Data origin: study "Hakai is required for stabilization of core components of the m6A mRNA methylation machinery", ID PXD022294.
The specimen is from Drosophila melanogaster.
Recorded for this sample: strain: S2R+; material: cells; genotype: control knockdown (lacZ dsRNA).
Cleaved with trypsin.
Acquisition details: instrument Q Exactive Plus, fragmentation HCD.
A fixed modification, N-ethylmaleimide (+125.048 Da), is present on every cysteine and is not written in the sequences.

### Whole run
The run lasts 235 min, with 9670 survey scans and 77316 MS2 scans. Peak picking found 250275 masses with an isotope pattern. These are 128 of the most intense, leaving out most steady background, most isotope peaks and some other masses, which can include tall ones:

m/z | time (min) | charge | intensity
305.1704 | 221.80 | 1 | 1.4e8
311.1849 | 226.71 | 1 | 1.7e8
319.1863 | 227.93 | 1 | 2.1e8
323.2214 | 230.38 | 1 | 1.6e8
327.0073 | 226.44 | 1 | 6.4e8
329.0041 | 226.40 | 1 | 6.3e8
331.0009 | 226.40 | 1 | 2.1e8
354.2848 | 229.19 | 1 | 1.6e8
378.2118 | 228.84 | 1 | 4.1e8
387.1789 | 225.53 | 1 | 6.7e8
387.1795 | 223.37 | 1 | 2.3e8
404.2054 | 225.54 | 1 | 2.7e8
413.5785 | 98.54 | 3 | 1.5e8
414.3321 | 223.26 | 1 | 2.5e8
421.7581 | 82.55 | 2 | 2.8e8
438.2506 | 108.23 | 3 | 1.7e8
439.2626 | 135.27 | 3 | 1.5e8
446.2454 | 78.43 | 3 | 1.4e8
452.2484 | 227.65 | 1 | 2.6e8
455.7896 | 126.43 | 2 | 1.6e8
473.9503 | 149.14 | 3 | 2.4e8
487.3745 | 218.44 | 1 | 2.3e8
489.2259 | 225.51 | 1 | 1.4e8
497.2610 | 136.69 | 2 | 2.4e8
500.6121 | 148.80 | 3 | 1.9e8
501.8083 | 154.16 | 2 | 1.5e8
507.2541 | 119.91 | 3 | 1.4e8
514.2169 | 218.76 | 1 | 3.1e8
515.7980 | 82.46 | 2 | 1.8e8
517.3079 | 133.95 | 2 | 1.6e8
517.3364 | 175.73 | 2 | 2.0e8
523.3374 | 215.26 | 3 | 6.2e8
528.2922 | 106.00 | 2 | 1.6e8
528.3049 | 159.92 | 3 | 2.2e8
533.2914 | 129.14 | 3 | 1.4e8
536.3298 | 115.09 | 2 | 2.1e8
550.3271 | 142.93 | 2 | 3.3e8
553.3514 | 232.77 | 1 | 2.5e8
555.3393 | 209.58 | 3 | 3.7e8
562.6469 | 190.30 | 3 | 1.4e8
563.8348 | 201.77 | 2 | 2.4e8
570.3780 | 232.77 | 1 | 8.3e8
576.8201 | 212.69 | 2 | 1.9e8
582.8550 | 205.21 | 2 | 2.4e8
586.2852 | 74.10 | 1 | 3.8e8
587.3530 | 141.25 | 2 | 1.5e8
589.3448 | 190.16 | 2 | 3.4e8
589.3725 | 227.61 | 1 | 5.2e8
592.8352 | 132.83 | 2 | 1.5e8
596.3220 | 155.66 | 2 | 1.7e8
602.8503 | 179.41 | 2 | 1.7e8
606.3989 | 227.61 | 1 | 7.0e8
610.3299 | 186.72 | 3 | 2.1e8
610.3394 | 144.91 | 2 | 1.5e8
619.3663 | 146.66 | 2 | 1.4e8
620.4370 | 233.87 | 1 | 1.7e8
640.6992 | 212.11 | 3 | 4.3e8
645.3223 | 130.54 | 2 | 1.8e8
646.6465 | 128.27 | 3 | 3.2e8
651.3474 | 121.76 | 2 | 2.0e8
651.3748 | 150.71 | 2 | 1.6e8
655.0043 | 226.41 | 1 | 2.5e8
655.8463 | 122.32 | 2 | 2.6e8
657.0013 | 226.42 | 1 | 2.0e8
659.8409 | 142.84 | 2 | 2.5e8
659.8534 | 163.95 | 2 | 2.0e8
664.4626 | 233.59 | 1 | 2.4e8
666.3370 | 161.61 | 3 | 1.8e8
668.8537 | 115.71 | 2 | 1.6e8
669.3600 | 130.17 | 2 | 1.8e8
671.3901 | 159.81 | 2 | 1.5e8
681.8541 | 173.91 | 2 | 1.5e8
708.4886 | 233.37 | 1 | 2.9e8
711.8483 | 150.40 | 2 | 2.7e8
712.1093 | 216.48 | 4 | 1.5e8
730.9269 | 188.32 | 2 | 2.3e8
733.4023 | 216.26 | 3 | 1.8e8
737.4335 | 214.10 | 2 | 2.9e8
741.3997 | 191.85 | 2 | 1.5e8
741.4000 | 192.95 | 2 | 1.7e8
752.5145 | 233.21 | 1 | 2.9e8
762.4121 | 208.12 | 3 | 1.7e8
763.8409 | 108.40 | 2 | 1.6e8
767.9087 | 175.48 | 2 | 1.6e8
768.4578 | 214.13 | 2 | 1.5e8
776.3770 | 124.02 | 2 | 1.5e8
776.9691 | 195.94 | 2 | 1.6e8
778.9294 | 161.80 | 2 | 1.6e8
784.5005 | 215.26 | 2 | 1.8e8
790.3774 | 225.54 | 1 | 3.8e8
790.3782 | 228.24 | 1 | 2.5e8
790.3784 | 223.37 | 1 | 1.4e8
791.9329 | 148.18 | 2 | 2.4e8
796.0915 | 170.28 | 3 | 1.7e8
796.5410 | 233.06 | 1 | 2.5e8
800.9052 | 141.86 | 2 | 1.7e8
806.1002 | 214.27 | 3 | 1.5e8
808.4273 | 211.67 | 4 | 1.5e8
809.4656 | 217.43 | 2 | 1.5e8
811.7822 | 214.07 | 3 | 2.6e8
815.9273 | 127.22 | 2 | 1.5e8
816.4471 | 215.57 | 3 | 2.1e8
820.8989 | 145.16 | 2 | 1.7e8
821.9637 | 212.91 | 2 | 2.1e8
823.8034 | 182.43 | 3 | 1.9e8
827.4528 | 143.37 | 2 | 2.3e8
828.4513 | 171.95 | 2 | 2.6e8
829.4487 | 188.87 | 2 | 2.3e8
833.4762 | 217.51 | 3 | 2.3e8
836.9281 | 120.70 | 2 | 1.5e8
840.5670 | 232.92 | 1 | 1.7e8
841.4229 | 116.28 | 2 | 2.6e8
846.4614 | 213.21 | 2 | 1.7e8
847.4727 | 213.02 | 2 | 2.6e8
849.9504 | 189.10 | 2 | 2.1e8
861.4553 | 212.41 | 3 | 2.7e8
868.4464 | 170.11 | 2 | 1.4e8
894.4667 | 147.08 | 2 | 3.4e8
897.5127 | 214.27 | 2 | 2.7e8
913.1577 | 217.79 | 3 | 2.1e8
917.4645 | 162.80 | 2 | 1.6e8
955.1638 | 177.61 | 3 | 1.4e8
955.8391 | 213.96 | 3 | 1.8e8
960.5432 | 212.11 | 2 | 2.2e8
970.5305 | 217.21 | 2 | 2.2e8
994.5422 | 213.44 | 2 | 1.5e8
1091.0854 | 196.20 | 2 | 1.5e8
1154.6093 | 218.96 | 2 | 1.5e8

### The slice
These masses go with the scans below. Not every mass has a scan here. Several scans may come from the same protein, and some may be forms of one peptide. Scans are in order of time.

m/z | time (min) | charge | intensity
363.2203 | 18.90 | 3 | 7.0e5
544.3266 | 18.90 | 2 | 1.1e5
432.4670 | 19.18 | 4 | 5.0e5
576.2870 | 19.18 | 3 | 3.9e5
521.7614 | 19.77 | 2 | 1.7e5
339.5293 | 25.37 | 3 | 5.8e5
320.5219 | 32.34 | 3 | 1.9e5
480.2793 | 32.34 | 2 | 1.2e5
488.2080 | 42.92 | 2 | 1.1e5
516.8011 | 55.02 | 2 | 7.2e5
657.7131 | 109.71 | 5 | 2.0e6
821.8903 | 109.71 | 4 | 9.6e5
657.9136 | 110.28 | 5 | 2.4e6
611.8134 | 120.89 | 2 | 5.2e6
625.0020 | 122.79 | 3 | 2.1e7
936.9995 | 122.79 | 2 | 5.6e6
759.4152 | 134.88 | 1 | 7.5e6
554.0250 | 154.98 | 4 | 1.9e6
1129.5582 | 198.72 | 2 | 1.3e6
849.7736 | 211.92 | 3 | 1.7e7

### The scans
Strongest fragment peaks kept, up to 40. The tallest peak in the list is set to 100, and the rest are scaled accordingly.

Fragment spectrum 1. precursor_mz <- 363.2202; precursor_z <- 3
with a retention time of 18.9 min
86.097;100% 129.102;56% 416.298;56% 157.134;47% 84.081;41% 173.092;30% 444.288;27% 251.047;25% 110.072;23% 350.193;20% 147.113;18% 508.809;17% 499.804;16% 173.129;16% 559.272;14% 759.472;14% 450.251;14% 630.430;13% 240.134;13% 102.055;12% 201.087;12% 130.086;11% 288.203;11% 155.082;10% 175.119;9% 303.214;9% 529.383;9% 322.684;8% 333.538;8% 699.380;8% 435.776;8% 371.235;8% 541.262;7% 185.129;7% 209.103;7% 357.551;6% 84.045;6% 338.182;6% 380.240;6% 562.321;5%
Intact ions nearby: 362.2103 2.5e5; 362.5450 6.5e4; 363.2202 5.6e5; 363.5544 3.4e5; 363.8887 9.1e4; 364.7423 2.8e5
Labelled peaks:
84.045,immonium E-H2O
84.081,immonium K-NH3
86.097,immonium L/I
102.055,immonium E
129.102,y1-H2O
130.086,y1-NH3
147.113,y1
173.092,a2
201.087,b2
303.214,y2
371.235,y6-H2O++
380.240,y6++
416.298,y3
435.776,y7-NH3++
444.288,y7++
499.804,y8-H2O++
508.809,y8++
529.383,y4
541.262,b5-H2O
559.272,b5
630.430,y5
759.472,y6
What it could be:
1. AEKETIIRK	0.99
From: Structural maintenance of chromosomes protein (glu, Q9V3A7)

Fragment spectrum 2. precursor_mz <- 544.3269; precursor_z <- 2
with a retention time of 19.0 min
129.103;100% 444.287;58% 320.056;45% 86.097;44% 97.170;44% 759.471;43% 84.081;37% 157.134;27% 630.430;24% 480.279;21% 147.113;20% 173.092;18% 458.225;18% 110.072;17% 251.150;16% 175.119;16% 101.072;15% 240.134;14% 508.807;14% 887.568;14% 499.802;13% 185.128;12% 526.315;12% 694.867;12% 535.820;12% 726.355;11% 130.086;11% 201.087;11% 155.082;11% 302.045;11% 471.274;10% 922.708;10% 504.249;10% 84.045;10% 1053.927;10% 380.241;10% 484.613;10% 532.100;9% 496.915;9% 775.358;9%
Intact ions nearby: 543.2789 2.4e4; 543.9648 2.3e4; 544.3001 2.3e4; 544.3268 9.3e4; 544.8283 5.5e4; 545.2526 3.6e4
The same neutral mass as scan 1, at another charge and at about the same time. Recurring here: that scan's b2, y1, y5, y6, y6++, y7++ and y8++.
Labelled peaks:
84.045,immonium E-H2O
84.081,immonium K-NH3
86.097,immonium L/I
129.103,y1-H2O
130.086,y1-NH3
147.113,y1
173.092,a2
201.087,b2
380.241,y6++
444.287,y7++
458.225,b4
471.274,b8++
499.802,y8-H2O++
508.807,y8++
630.430,y5
759.471,y6
887.568,y7
What it could be:
1. AEKETIIRK	0.98
From: Structural maintenance of chromosomes protein (glu, Q9V3A7)

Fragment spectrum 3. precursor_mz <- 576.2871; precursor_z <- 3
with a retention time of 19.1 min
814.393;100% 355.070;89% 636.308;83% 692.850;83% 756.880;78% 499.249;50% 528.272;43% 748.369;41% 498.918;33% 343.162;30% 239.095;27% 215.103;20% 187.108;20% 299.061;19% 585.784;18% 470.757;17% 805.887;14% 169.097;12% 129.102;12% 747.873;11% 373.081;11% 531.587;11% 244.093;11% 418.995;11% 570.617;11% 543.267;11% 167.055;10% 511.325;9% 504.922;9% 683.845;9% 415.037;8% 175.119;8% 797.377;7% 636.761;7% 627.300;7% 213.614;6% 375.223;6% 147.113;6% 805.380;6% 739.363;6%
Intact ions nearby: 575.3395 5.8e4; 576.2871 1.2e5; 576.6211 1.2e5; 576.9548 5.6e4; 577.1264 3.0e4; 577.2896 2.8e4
Labelled peaks:
175.119,y1
187.108,a2
213.614,y3++
215.103,b2
244.093,DQ internal
343.162,b3
470.757,y7++
504.922,y12+++
528.272,y8++
543.267,y13+++
570.617,parent-NH3+++
585.784,y9++
627.300,y10-H2O++
636.308,y10++
683.845,y11-H2O++
692.850,y11++
747.873,y12-H2O++
748.369,y12-NH3++
756.880,y12++
805.380,y13-H2O++
805.887,y13-NH3++
814.393,y13++
What it could be:
1. VDQLTDDRTEKHNR	0.99
From: Structural maintenance of chromosomes protein (glu, Q9V3A7)

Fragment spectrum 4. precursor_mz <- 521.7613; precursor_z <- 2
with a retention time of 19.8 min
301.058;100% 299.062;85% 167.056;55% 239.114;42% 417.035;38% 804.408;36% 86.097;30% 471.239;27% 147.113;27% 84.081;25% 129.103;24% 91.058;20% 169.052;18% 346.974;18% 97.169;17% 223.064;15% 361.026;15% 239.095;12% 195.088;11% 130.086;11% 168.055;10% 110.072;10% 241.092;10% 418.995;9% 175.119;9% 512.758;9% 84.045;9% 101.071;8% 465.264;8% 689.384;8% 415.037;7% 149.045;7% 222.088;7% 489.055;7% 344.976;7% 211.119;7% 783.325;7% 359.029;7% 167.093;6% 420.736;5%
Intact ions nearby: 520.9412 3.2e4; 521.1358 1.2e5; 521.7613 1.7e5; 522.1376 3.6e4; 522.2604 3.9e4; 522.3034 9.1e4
Labelled peaks:
84.045,immonium E-H2O
84.081,immonium K-NH3
86.097,immonium L/I
110.072,immonium H
129.103,y1-H2O
130.086,y1-NH3
147.113,y1
211.119,a2
239.114,b2
471.239,y9++
512.758,parent-H2O++
689.384,y7
783.325,b8
804.408,y8
What it could be:
1. THDEGTAALK	0.99
From: Structural maintenance of chromosomes protein (glu, Q9V3A7)

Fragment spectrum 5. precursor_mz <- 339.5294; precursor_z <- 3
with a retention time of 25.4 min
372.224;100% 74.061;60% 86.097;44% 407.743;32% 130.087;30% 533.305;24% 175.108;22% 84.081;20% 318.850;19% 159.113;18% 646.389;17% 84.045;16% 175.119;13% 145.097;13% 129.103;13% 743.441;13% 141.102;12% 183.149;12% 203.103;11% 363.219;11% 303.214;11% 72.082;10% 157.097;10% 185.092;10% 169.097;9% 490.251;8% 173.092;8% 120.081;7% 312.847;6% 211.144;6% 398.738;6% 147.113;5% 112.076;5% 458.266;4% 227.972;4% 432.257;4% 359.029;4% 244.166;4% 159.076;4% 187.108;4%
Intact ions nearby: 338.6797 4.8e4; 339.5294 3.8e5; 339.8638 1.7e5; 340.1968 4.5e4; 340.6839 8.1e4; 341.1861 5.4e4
Labelled peaks:
74.061,a1
84.045,immonium E-H2O
84.081,immonium K-NH3
86.097,immonium L/I
141.102,AP-CO internal
145.097,TA-CO internal
169.097,AP internal
173.092,TA internal
175.108,a2
175.119,y1
183.149,PL-CO internal
185.092,b2-H2O
203.103,b2
211.144,PL internal
303.214,y2
363.219,y6-H2O++
372.224,y6++
398.738,y7-H2O++
407.743,y7++
432.257,y3
458.266,y8++
533.305,y4
646.389,y5
743.441,y6
What it could be:
1. TTAPLTEKR	0.99
From: Structural maintenance of chromosomes protein (glu, Q9V3A7)

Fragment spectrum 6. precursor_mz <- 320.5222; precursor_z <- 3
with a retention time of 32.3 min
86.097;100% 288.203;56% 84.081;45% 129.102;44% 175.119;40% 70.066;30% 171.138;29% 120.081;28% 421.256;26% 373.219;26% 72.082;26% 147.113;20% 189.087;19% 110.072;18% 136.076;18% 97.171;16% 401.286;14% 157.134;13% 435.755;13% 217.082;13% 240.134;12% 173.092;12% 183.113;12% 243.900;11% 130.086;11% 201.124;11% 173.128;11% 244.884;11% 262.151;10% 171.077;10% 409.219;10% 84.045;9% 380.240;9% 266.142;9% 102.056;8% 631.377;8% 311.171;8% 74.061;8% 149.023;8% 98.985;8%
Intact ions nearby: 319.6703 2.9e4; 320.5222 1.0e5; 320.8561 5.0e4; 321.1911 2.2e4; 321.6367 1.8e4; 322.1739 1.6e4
Against scan 1, this peptide measures about 128.09 Da lighter. Shifted by that mass, divided by the ion's charge: that scan's y2 to 175.119 (y1 here), y3 to 288.203 (y2 here), y4 to 401.286 (y3 here), y6 to 631.377 (y5 here), y7++ to 380.240 (y6++ here).
Labelled peaks:
74.061,immonium T
84.045,immonium E-H2O
84.081,immonium K-NH3
86.097,immonium L/I
102.056,immonium E
173.092,a2
175.119,y1
288.203,y2
311.171,b3-H2O
380.240,y6++
401.286,y3
435.755,y7-H2O++
631.377,y5
What it could be:
1. AEKETIIR	0.90
From: Structural maintenance of chromosomes protein (glu, Q9V3A7)

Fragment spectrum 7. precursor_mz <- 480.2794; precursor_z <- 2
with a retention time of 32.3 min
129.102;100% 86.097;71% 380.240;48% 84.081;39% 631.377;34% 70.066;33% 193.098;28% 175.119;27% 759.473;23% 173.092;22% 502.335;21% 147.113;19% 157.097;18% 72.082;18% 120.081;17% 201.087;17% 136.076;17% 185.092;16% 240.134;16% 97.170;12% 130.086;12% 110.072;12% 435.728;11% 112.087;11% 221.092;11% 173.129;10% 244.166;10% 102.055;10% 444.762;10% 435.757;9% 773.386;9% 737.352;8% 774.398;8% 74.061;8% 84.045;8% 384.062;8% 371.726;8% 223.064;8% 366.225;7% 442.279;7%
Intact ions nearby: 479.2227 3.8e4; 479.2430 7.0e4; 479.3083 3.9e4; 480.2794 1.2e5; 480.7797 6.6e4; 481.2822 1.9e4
Same neutral mass as scan 6, in a different charge state and at about the same time. Recurring here: scan 6's y1, y5 and y6++.
Labelled peaks:
74.061,immonium T
84.045,immonium E-H2O
84.081,immonium K-NH3
86.097,immonium L/I
102.055,immonium E
112.087,immonium R-NH3
173.092,a2
175.119,y1
201.087,b2
371.726,y6-NH3++
380.240,y6++
435.757,y7-H2O++
444.762,y7++
502.335,y4
631.377,y5
759.473,y6
What it could be:
1. AEKETIIR	0.90
From: Structural maintenance of chromosomes protein (glu, Q9V3A7)

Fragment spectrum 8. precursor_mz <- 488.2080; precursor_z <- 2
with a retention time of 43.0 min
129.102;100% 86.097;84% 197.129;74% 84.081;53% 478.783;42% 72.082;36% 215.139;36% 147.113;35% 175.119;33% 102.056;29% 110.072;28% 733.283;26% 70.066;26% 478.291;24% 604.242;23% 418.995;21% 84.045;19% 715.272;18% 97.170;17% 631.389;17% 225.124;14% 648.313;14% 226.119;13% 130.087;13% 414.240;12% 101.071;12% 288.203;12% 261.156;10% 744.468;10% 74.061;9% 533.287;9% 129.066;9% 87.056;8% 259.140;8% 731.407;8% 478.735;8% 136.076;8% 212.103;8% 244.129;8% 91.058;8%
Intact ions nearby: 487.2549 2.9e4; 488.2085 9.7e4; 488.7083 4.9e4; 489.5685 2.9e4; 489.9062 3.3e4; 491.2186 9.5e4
Labelled peaks:
84.045,immonium E-H2O
84.081,immonium K-NH3
86.097,immonium L/I
87.056,immonium N
102.056,a1
129.102,y1-H2O
130.087,y1-NH3
147.113,y1
215.139,a2
225.124,b2-H2O
244.129,y2-NH3
261.156,y2
604.242,y4
733.283,y5
What it could be:
1. EIEDCNK	0.98
From: Structural maintenance of chromosomes protein (glu, Q9V3A7)

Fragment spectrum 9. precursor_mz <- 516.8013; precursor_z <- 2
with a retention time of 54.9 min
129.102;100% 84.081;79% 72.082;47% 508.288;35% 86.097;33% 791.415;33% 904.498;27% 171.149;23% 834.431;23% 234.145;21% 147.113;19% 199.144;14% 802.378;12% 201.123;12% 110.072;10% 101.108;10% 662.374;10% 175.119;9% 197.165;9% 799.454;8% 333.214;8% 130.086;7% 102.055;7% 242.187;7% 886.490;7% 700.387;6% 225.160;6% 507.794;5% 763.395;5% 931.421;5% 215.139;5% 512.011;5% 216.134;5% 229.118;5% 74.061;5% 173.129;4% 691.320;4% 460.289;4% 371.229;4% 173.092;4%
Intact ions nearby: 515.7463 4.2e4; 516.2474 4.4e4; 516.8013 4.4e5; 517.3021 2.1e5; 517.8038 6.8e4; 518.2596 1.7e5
Labelled peaks:
72.082,immonium V
84.081,immonium K-NH3
86.097,immonium L/I
101.108,a1
102.055,immonium E
129.102,y1-H2O
130.086,y1-NH3
147.113,y1
173.129,SL-CO internal
201.123,SL internal
216.134,y2-H2O
225.160,b2-NH3
229.118,EV internal
234.145,y2
242.187,b2
333.214,y3
371.229,b3
507.794,parent-H2O++
508.288,parent-NH3++
662.374,y6
700.387,b6
791.415,y7
799.454,b7
886.490,b8
904.498,y8
What it could be:
1. KLESLEVSK	0.99
From: Structural maintenance of chromosomes protein (glu, Q9V3A7)

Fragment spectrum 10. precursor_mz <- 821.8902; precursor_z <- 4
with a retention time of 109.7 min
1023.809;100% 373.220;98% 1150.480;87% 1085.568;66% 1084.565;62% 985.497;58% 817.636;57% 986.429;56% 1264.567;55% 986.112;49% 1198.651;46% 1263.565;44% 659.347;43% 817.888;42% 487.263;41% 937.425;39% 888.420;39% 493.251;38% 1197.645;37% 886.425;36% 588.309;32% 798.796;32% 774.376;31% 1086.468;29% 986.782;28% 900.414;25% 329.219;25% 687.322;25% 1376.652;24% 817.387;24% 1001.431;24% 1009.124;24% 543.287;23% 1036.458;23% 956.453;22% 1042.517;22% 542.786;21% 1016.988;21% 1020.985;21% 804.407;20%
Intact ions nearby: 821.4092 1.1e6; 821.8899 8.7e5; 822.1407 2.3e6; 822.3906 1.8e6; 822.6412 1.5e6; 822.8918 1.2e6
Labelled peaks:
329.219,b3
687.322,b11++
804.407,y8
817.387,parent-H2O++++
817.636,parent-NH3++++
817.888,parent-NH3++++ iso1
900.414,y23+++
956.453,y17++
986.112,y25+++
1001.431,b16++
1009.124,b26+++
1020.985,y18++
1023.809,y26+++
1042.517,y10
What it could be:
1. SKLEQYTQEHEACAEELKTHDEGTAALK	0.90
From: Structural maintenance of chromosomes protein (glu, Q9V3A7)

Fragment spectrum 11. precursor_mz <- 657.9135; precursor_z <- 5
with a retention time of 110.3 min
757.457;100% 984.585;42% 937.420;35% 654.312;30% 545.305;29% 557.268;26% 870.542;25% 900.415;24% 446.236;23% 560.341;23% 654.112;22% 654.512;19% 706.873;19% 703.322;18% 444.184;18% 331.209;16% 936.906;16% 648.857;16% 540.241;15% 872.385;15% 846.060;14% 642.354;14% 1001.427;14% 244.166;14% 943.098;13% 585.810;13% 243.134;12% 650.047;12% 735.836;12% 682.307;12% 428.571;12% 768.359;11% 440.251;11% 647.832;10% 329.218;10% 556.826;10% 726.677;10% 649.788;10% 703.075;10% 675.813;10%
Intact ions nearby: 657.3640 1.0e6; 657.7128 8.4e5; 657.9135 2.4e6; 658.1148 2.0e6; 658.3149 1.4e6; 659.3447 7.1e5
Labelled peaks:
329.218,b3
428.571,y12+++
440.251,b4-H2O
560.341,y6
585.810,y11++
642.354,y12++
654.112,parent-H2O^5
654.312,parent-NH3^5
654.512,parent-NH3^5 iso1
706.873,y13++
726.677,y19+++
846.060,y22+++
872.385,b14++
900.415,y23+++
936.906,b15++
943.098,y24+++
1001.427,b16++
What it could be:
1. SKLEQYTQEHEACAEELKTHDEGTAALK at M+1	0.90
From: Structural maintenance of chromosomes protein (glu, Q9V3A7)

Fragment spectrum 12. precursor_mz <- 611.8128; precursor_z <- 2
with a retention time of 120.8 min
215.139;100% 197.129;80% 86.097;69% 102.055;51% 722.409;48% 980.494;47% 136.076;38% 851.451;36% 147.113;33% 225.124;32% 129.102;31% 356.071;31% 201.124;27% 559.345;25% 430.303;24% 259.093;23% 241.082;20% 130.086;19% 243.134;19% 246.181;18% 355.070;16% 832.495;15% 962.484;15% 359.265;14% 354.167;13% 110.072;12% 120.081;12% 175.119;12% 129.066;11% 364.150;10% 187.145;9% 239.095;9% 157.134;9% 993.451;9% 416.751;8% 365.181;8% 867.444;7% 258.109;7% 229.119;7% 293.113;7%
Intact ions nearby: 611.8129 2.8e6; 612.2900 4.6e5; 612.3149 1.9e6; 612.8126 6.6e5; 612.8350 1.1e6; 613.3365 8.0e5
Labelled peaks:
86.097,immonium L/I
102.055,a1
129.102,y1-H2O
130.086,y1-NH3
136.076,immonium Y
147.113,y1
215.139,a2
225.124,b2-H2O
241.082,EE-H2O internal
243.134,b2
246.181,y2
259.093,EE internal
293.113,EY internal
354.167,b3-H2O
359.265,y3
364.150,YEA internal
430.303,y4
559.345,y5
722.409,y6
851.451,y7
962.484,y8-H2O
980.494,y8
What it could be:
1. EIEEYEALVK	0.99
From: Structural maintenance of chromosomes protein (glu, Q9V3A7)

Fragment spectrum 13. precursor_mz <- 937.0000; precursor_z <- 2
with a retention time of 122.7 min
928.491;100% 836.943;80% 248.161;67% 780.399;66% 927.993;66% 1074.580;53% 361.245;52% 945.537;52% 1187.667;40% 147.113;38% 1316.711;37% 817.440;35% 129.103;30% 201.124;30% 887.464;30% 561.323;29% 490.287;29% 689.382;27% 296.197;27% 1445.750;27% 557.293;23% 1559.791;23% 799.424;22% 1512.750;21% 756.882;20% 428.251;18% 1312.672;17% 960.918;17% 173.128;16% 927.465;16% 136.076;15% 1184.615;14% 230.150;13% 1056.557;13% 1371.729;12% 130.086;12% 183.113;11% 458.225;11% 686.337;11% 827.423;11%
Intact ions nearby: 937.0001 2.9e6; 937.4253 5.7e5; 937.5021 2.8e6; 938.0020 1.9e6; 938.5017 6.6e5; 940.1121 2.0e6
Labelled peaks:
129.103,y1-H2O
130.086,y1-NH3
147.113,y1
173.128,a2
183.113,b2-H2O
201.124,b2
230.150,y2-H2O
248.161,y2
296.197,b3-H2O
361.245,y3
428.251,b4
458.225,TLNE internal
490.287,y4
557.293,b5
561.323,y5
686.337,b6
689.382,y6
756.882,b13++
780.399,y13++
799.424,b7
817.440,y7
836.943,y14++
887.464,y15++
927.993,parent-H2O++
928.491,parent-NH3++
945.537,y8
1056.557,b9
1074.580,y9
1184.615,b10
1187.667,y10
1312.672,b11
1316.711,y11
1445.750,y12
1512.750,b13
1559.791,y13
What it could be:
1. VTLNEELEKQQAELTK	0.99
From: Structural maintenance of chromosomes protein (glu, Q9V3A7)

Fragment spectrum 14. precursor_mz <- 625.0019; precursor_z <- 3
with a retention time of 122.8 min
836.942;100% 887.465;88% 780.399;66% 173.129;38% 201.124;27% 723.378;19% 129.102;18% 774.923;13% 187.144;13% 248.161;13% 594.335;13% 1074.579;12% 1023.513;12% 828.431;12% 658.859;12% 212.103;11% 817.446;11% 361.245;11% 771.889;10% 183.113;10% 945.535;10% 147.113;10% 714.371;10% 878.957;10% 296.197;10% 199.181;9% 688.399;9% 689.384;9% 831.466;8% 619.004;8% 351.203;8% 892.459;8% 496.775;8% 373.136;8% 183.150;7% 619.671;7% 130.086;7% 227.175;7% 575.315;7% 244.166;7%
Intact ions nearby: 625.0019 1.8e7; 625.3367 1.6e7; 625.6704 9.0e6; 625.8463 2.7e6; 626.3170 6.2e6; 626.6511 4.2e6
The same neutral mass as scan 13, at another charge and at about the same time. Shared peaks include that scan's y3, y6, y7, y8, y9, y13++, y14++ and y15++.
Labelled peaks:
129.102,y1-H2O
130.086,y1-NH3
147.113,y1
173.129,a2
183.113,b2-H2O
201.124,b2
248.161,y2
296.197,b3-H2O
361.245,y3
373.136,NEE internal
594.335,y10++
619.004,parent-H2O+++
658.859,y11++
689.384,y6
714.371,y12-H2O++
723.378,y12++
771.889,y13-NH3++
780.399,y13++
817.446,y7
828.431,y14-NH3++
836.942,y14++
878.957,y15-NH3++
887.465,y15++
945.535,y8
1074.579,y9
What it could be:
1. VTLNEELEKQQAELTK	0.99
From: Structural maintenance of chromosomes protein (glu, Q9V3A7)

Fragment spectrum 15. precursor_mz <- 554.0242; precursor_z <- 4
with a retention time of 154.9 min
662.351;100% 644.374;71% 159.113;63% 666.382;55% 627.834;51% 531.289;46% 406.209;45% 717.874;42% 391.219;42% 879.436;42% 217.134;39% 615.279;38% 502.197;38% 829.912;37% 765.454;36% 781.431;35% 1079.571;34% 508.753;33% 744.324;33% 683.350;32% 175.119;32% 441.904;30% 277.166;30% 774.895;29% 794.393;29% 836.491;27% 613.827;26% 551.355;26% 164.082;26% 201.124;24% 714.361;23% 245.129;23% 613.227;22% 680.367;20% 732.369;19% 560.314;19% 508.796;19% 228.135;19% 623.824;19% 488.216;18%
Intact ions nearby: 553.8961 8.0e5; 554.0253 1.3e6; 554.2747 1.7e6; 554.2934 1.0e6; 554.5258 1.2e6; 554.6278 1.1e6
Labelled peaks:
441.904,y11+++
488.216,PFNE internal
502.197,b4-H2O
531.289,y9-H2O++
551.355,y4
613.827,y10++
615.279,b5-H2O
662.351,y11++
666.382,y5
717.874,y12-NH3++
744.324,b6-H2O
765.454,y6
836.491,y7
1079.571,y9
What it could be:
1. EM(+15.99)KDLEQPFNEAVDYLKK	0.90
From: Structural maintenance of chromosomes protein (glu, Q9V3A7)

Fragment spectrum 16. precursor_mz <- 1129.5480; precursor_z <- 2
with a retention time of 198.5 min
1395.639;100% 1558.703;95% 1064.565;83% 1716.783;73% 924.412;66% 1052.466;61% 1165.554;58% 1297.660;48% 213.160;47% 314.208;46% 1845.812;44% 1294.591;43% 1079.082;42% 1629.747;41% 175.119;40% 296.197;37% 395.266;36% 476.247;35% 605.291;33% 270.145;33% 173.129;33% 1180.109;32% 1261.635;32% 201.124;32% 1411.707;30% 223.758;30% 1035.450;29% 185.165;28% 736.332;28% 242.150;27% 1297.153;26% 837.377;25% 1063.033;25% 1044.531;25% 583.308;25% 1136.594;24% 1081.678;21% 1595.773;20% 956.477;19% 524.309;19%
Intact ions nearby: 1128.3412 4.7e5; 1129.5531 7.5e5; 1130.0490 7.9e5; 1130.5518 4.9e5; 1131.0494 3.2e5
Labelled peaks:
173.129,VT-CO internal
185.165,a2
201.124,VT internal
213.160,b2
242.150,IQ internal
296.197,b3-H2O
314.208,b3
395.266,b4-H2O
476.247,y4
524.309,b5-H2O
605.291,y5
736.332,y6
837.377,y7
924.412,y8
1035.450,y9-NH3
1052.466,y9
1165.554,y10
1294.591,y11
1395.639,y12
1558.703,y13
1629.747,y14
1716.783,y15
1845.812,y16
What it could be:
1. LVTVESAYTEIQSTMENTNK	0.99
From: Structural maintenance of chromosomes protein (glu, Q9V3A7)

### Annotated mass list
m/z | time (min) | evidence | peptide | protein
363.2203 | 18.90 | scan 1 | AEKETIIRK | glu
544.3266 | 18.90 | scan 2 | AEKETIIRK | glu
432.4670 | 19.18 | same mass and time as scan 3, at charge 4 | VDQLTDDRTEKHNR | glu
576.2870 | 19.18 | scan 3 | VDQLTDDRTEKHNR | glu
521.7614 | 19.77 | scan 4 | THDEGTAALK | glu
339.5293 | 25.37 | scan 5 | TTAPLTEKR | glu
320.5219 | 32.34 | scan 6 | AEKETIIR | glu
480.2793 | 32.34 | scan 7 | AEKETIIR | glu
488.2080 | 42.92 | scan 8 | EIEDCNK | glu
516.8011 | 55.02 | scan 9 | KLESLEVSK | glu
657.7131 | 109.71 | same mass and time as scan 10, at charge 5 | SKLEQYTQEHEACAEELKTHDEGTAALK | glu
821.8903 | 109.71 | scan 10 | SKLEQYTQEHEACAEELKTHDEGTAALK | glu
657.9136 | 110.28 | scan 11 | SKLEQYTQEHEACAEELKTHDEGTAALK at M+1 | glu
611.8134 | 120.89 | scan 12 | EIEEYEALVK | glu
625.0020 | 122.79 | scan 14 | VTLNEELEKQQAELTK | glu
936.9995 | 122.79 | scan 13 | VTLNEELEKQQAELTK | glu
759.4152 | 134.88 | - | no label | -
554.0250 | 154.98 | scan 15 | EM(+15.99)KDLEQPFNEAVDYLKK | glu
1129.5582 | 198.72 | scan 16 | LVTVESAYTEIQSTMENTNK | glu
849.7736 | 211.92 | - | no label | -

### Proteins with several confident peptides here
- Scans 1, 2, 3, 4, 5, 6, 7, 8, 9, 10, 11, 12, 13, 14, 15 and 16: 12 peptides of Structural maintenance of chromosomes protein (glu, Q9V3A7). These scans cover residues 279-292, 299-316, 337-364, 368-386, 395-414 and 443-483 of its 1409 residues.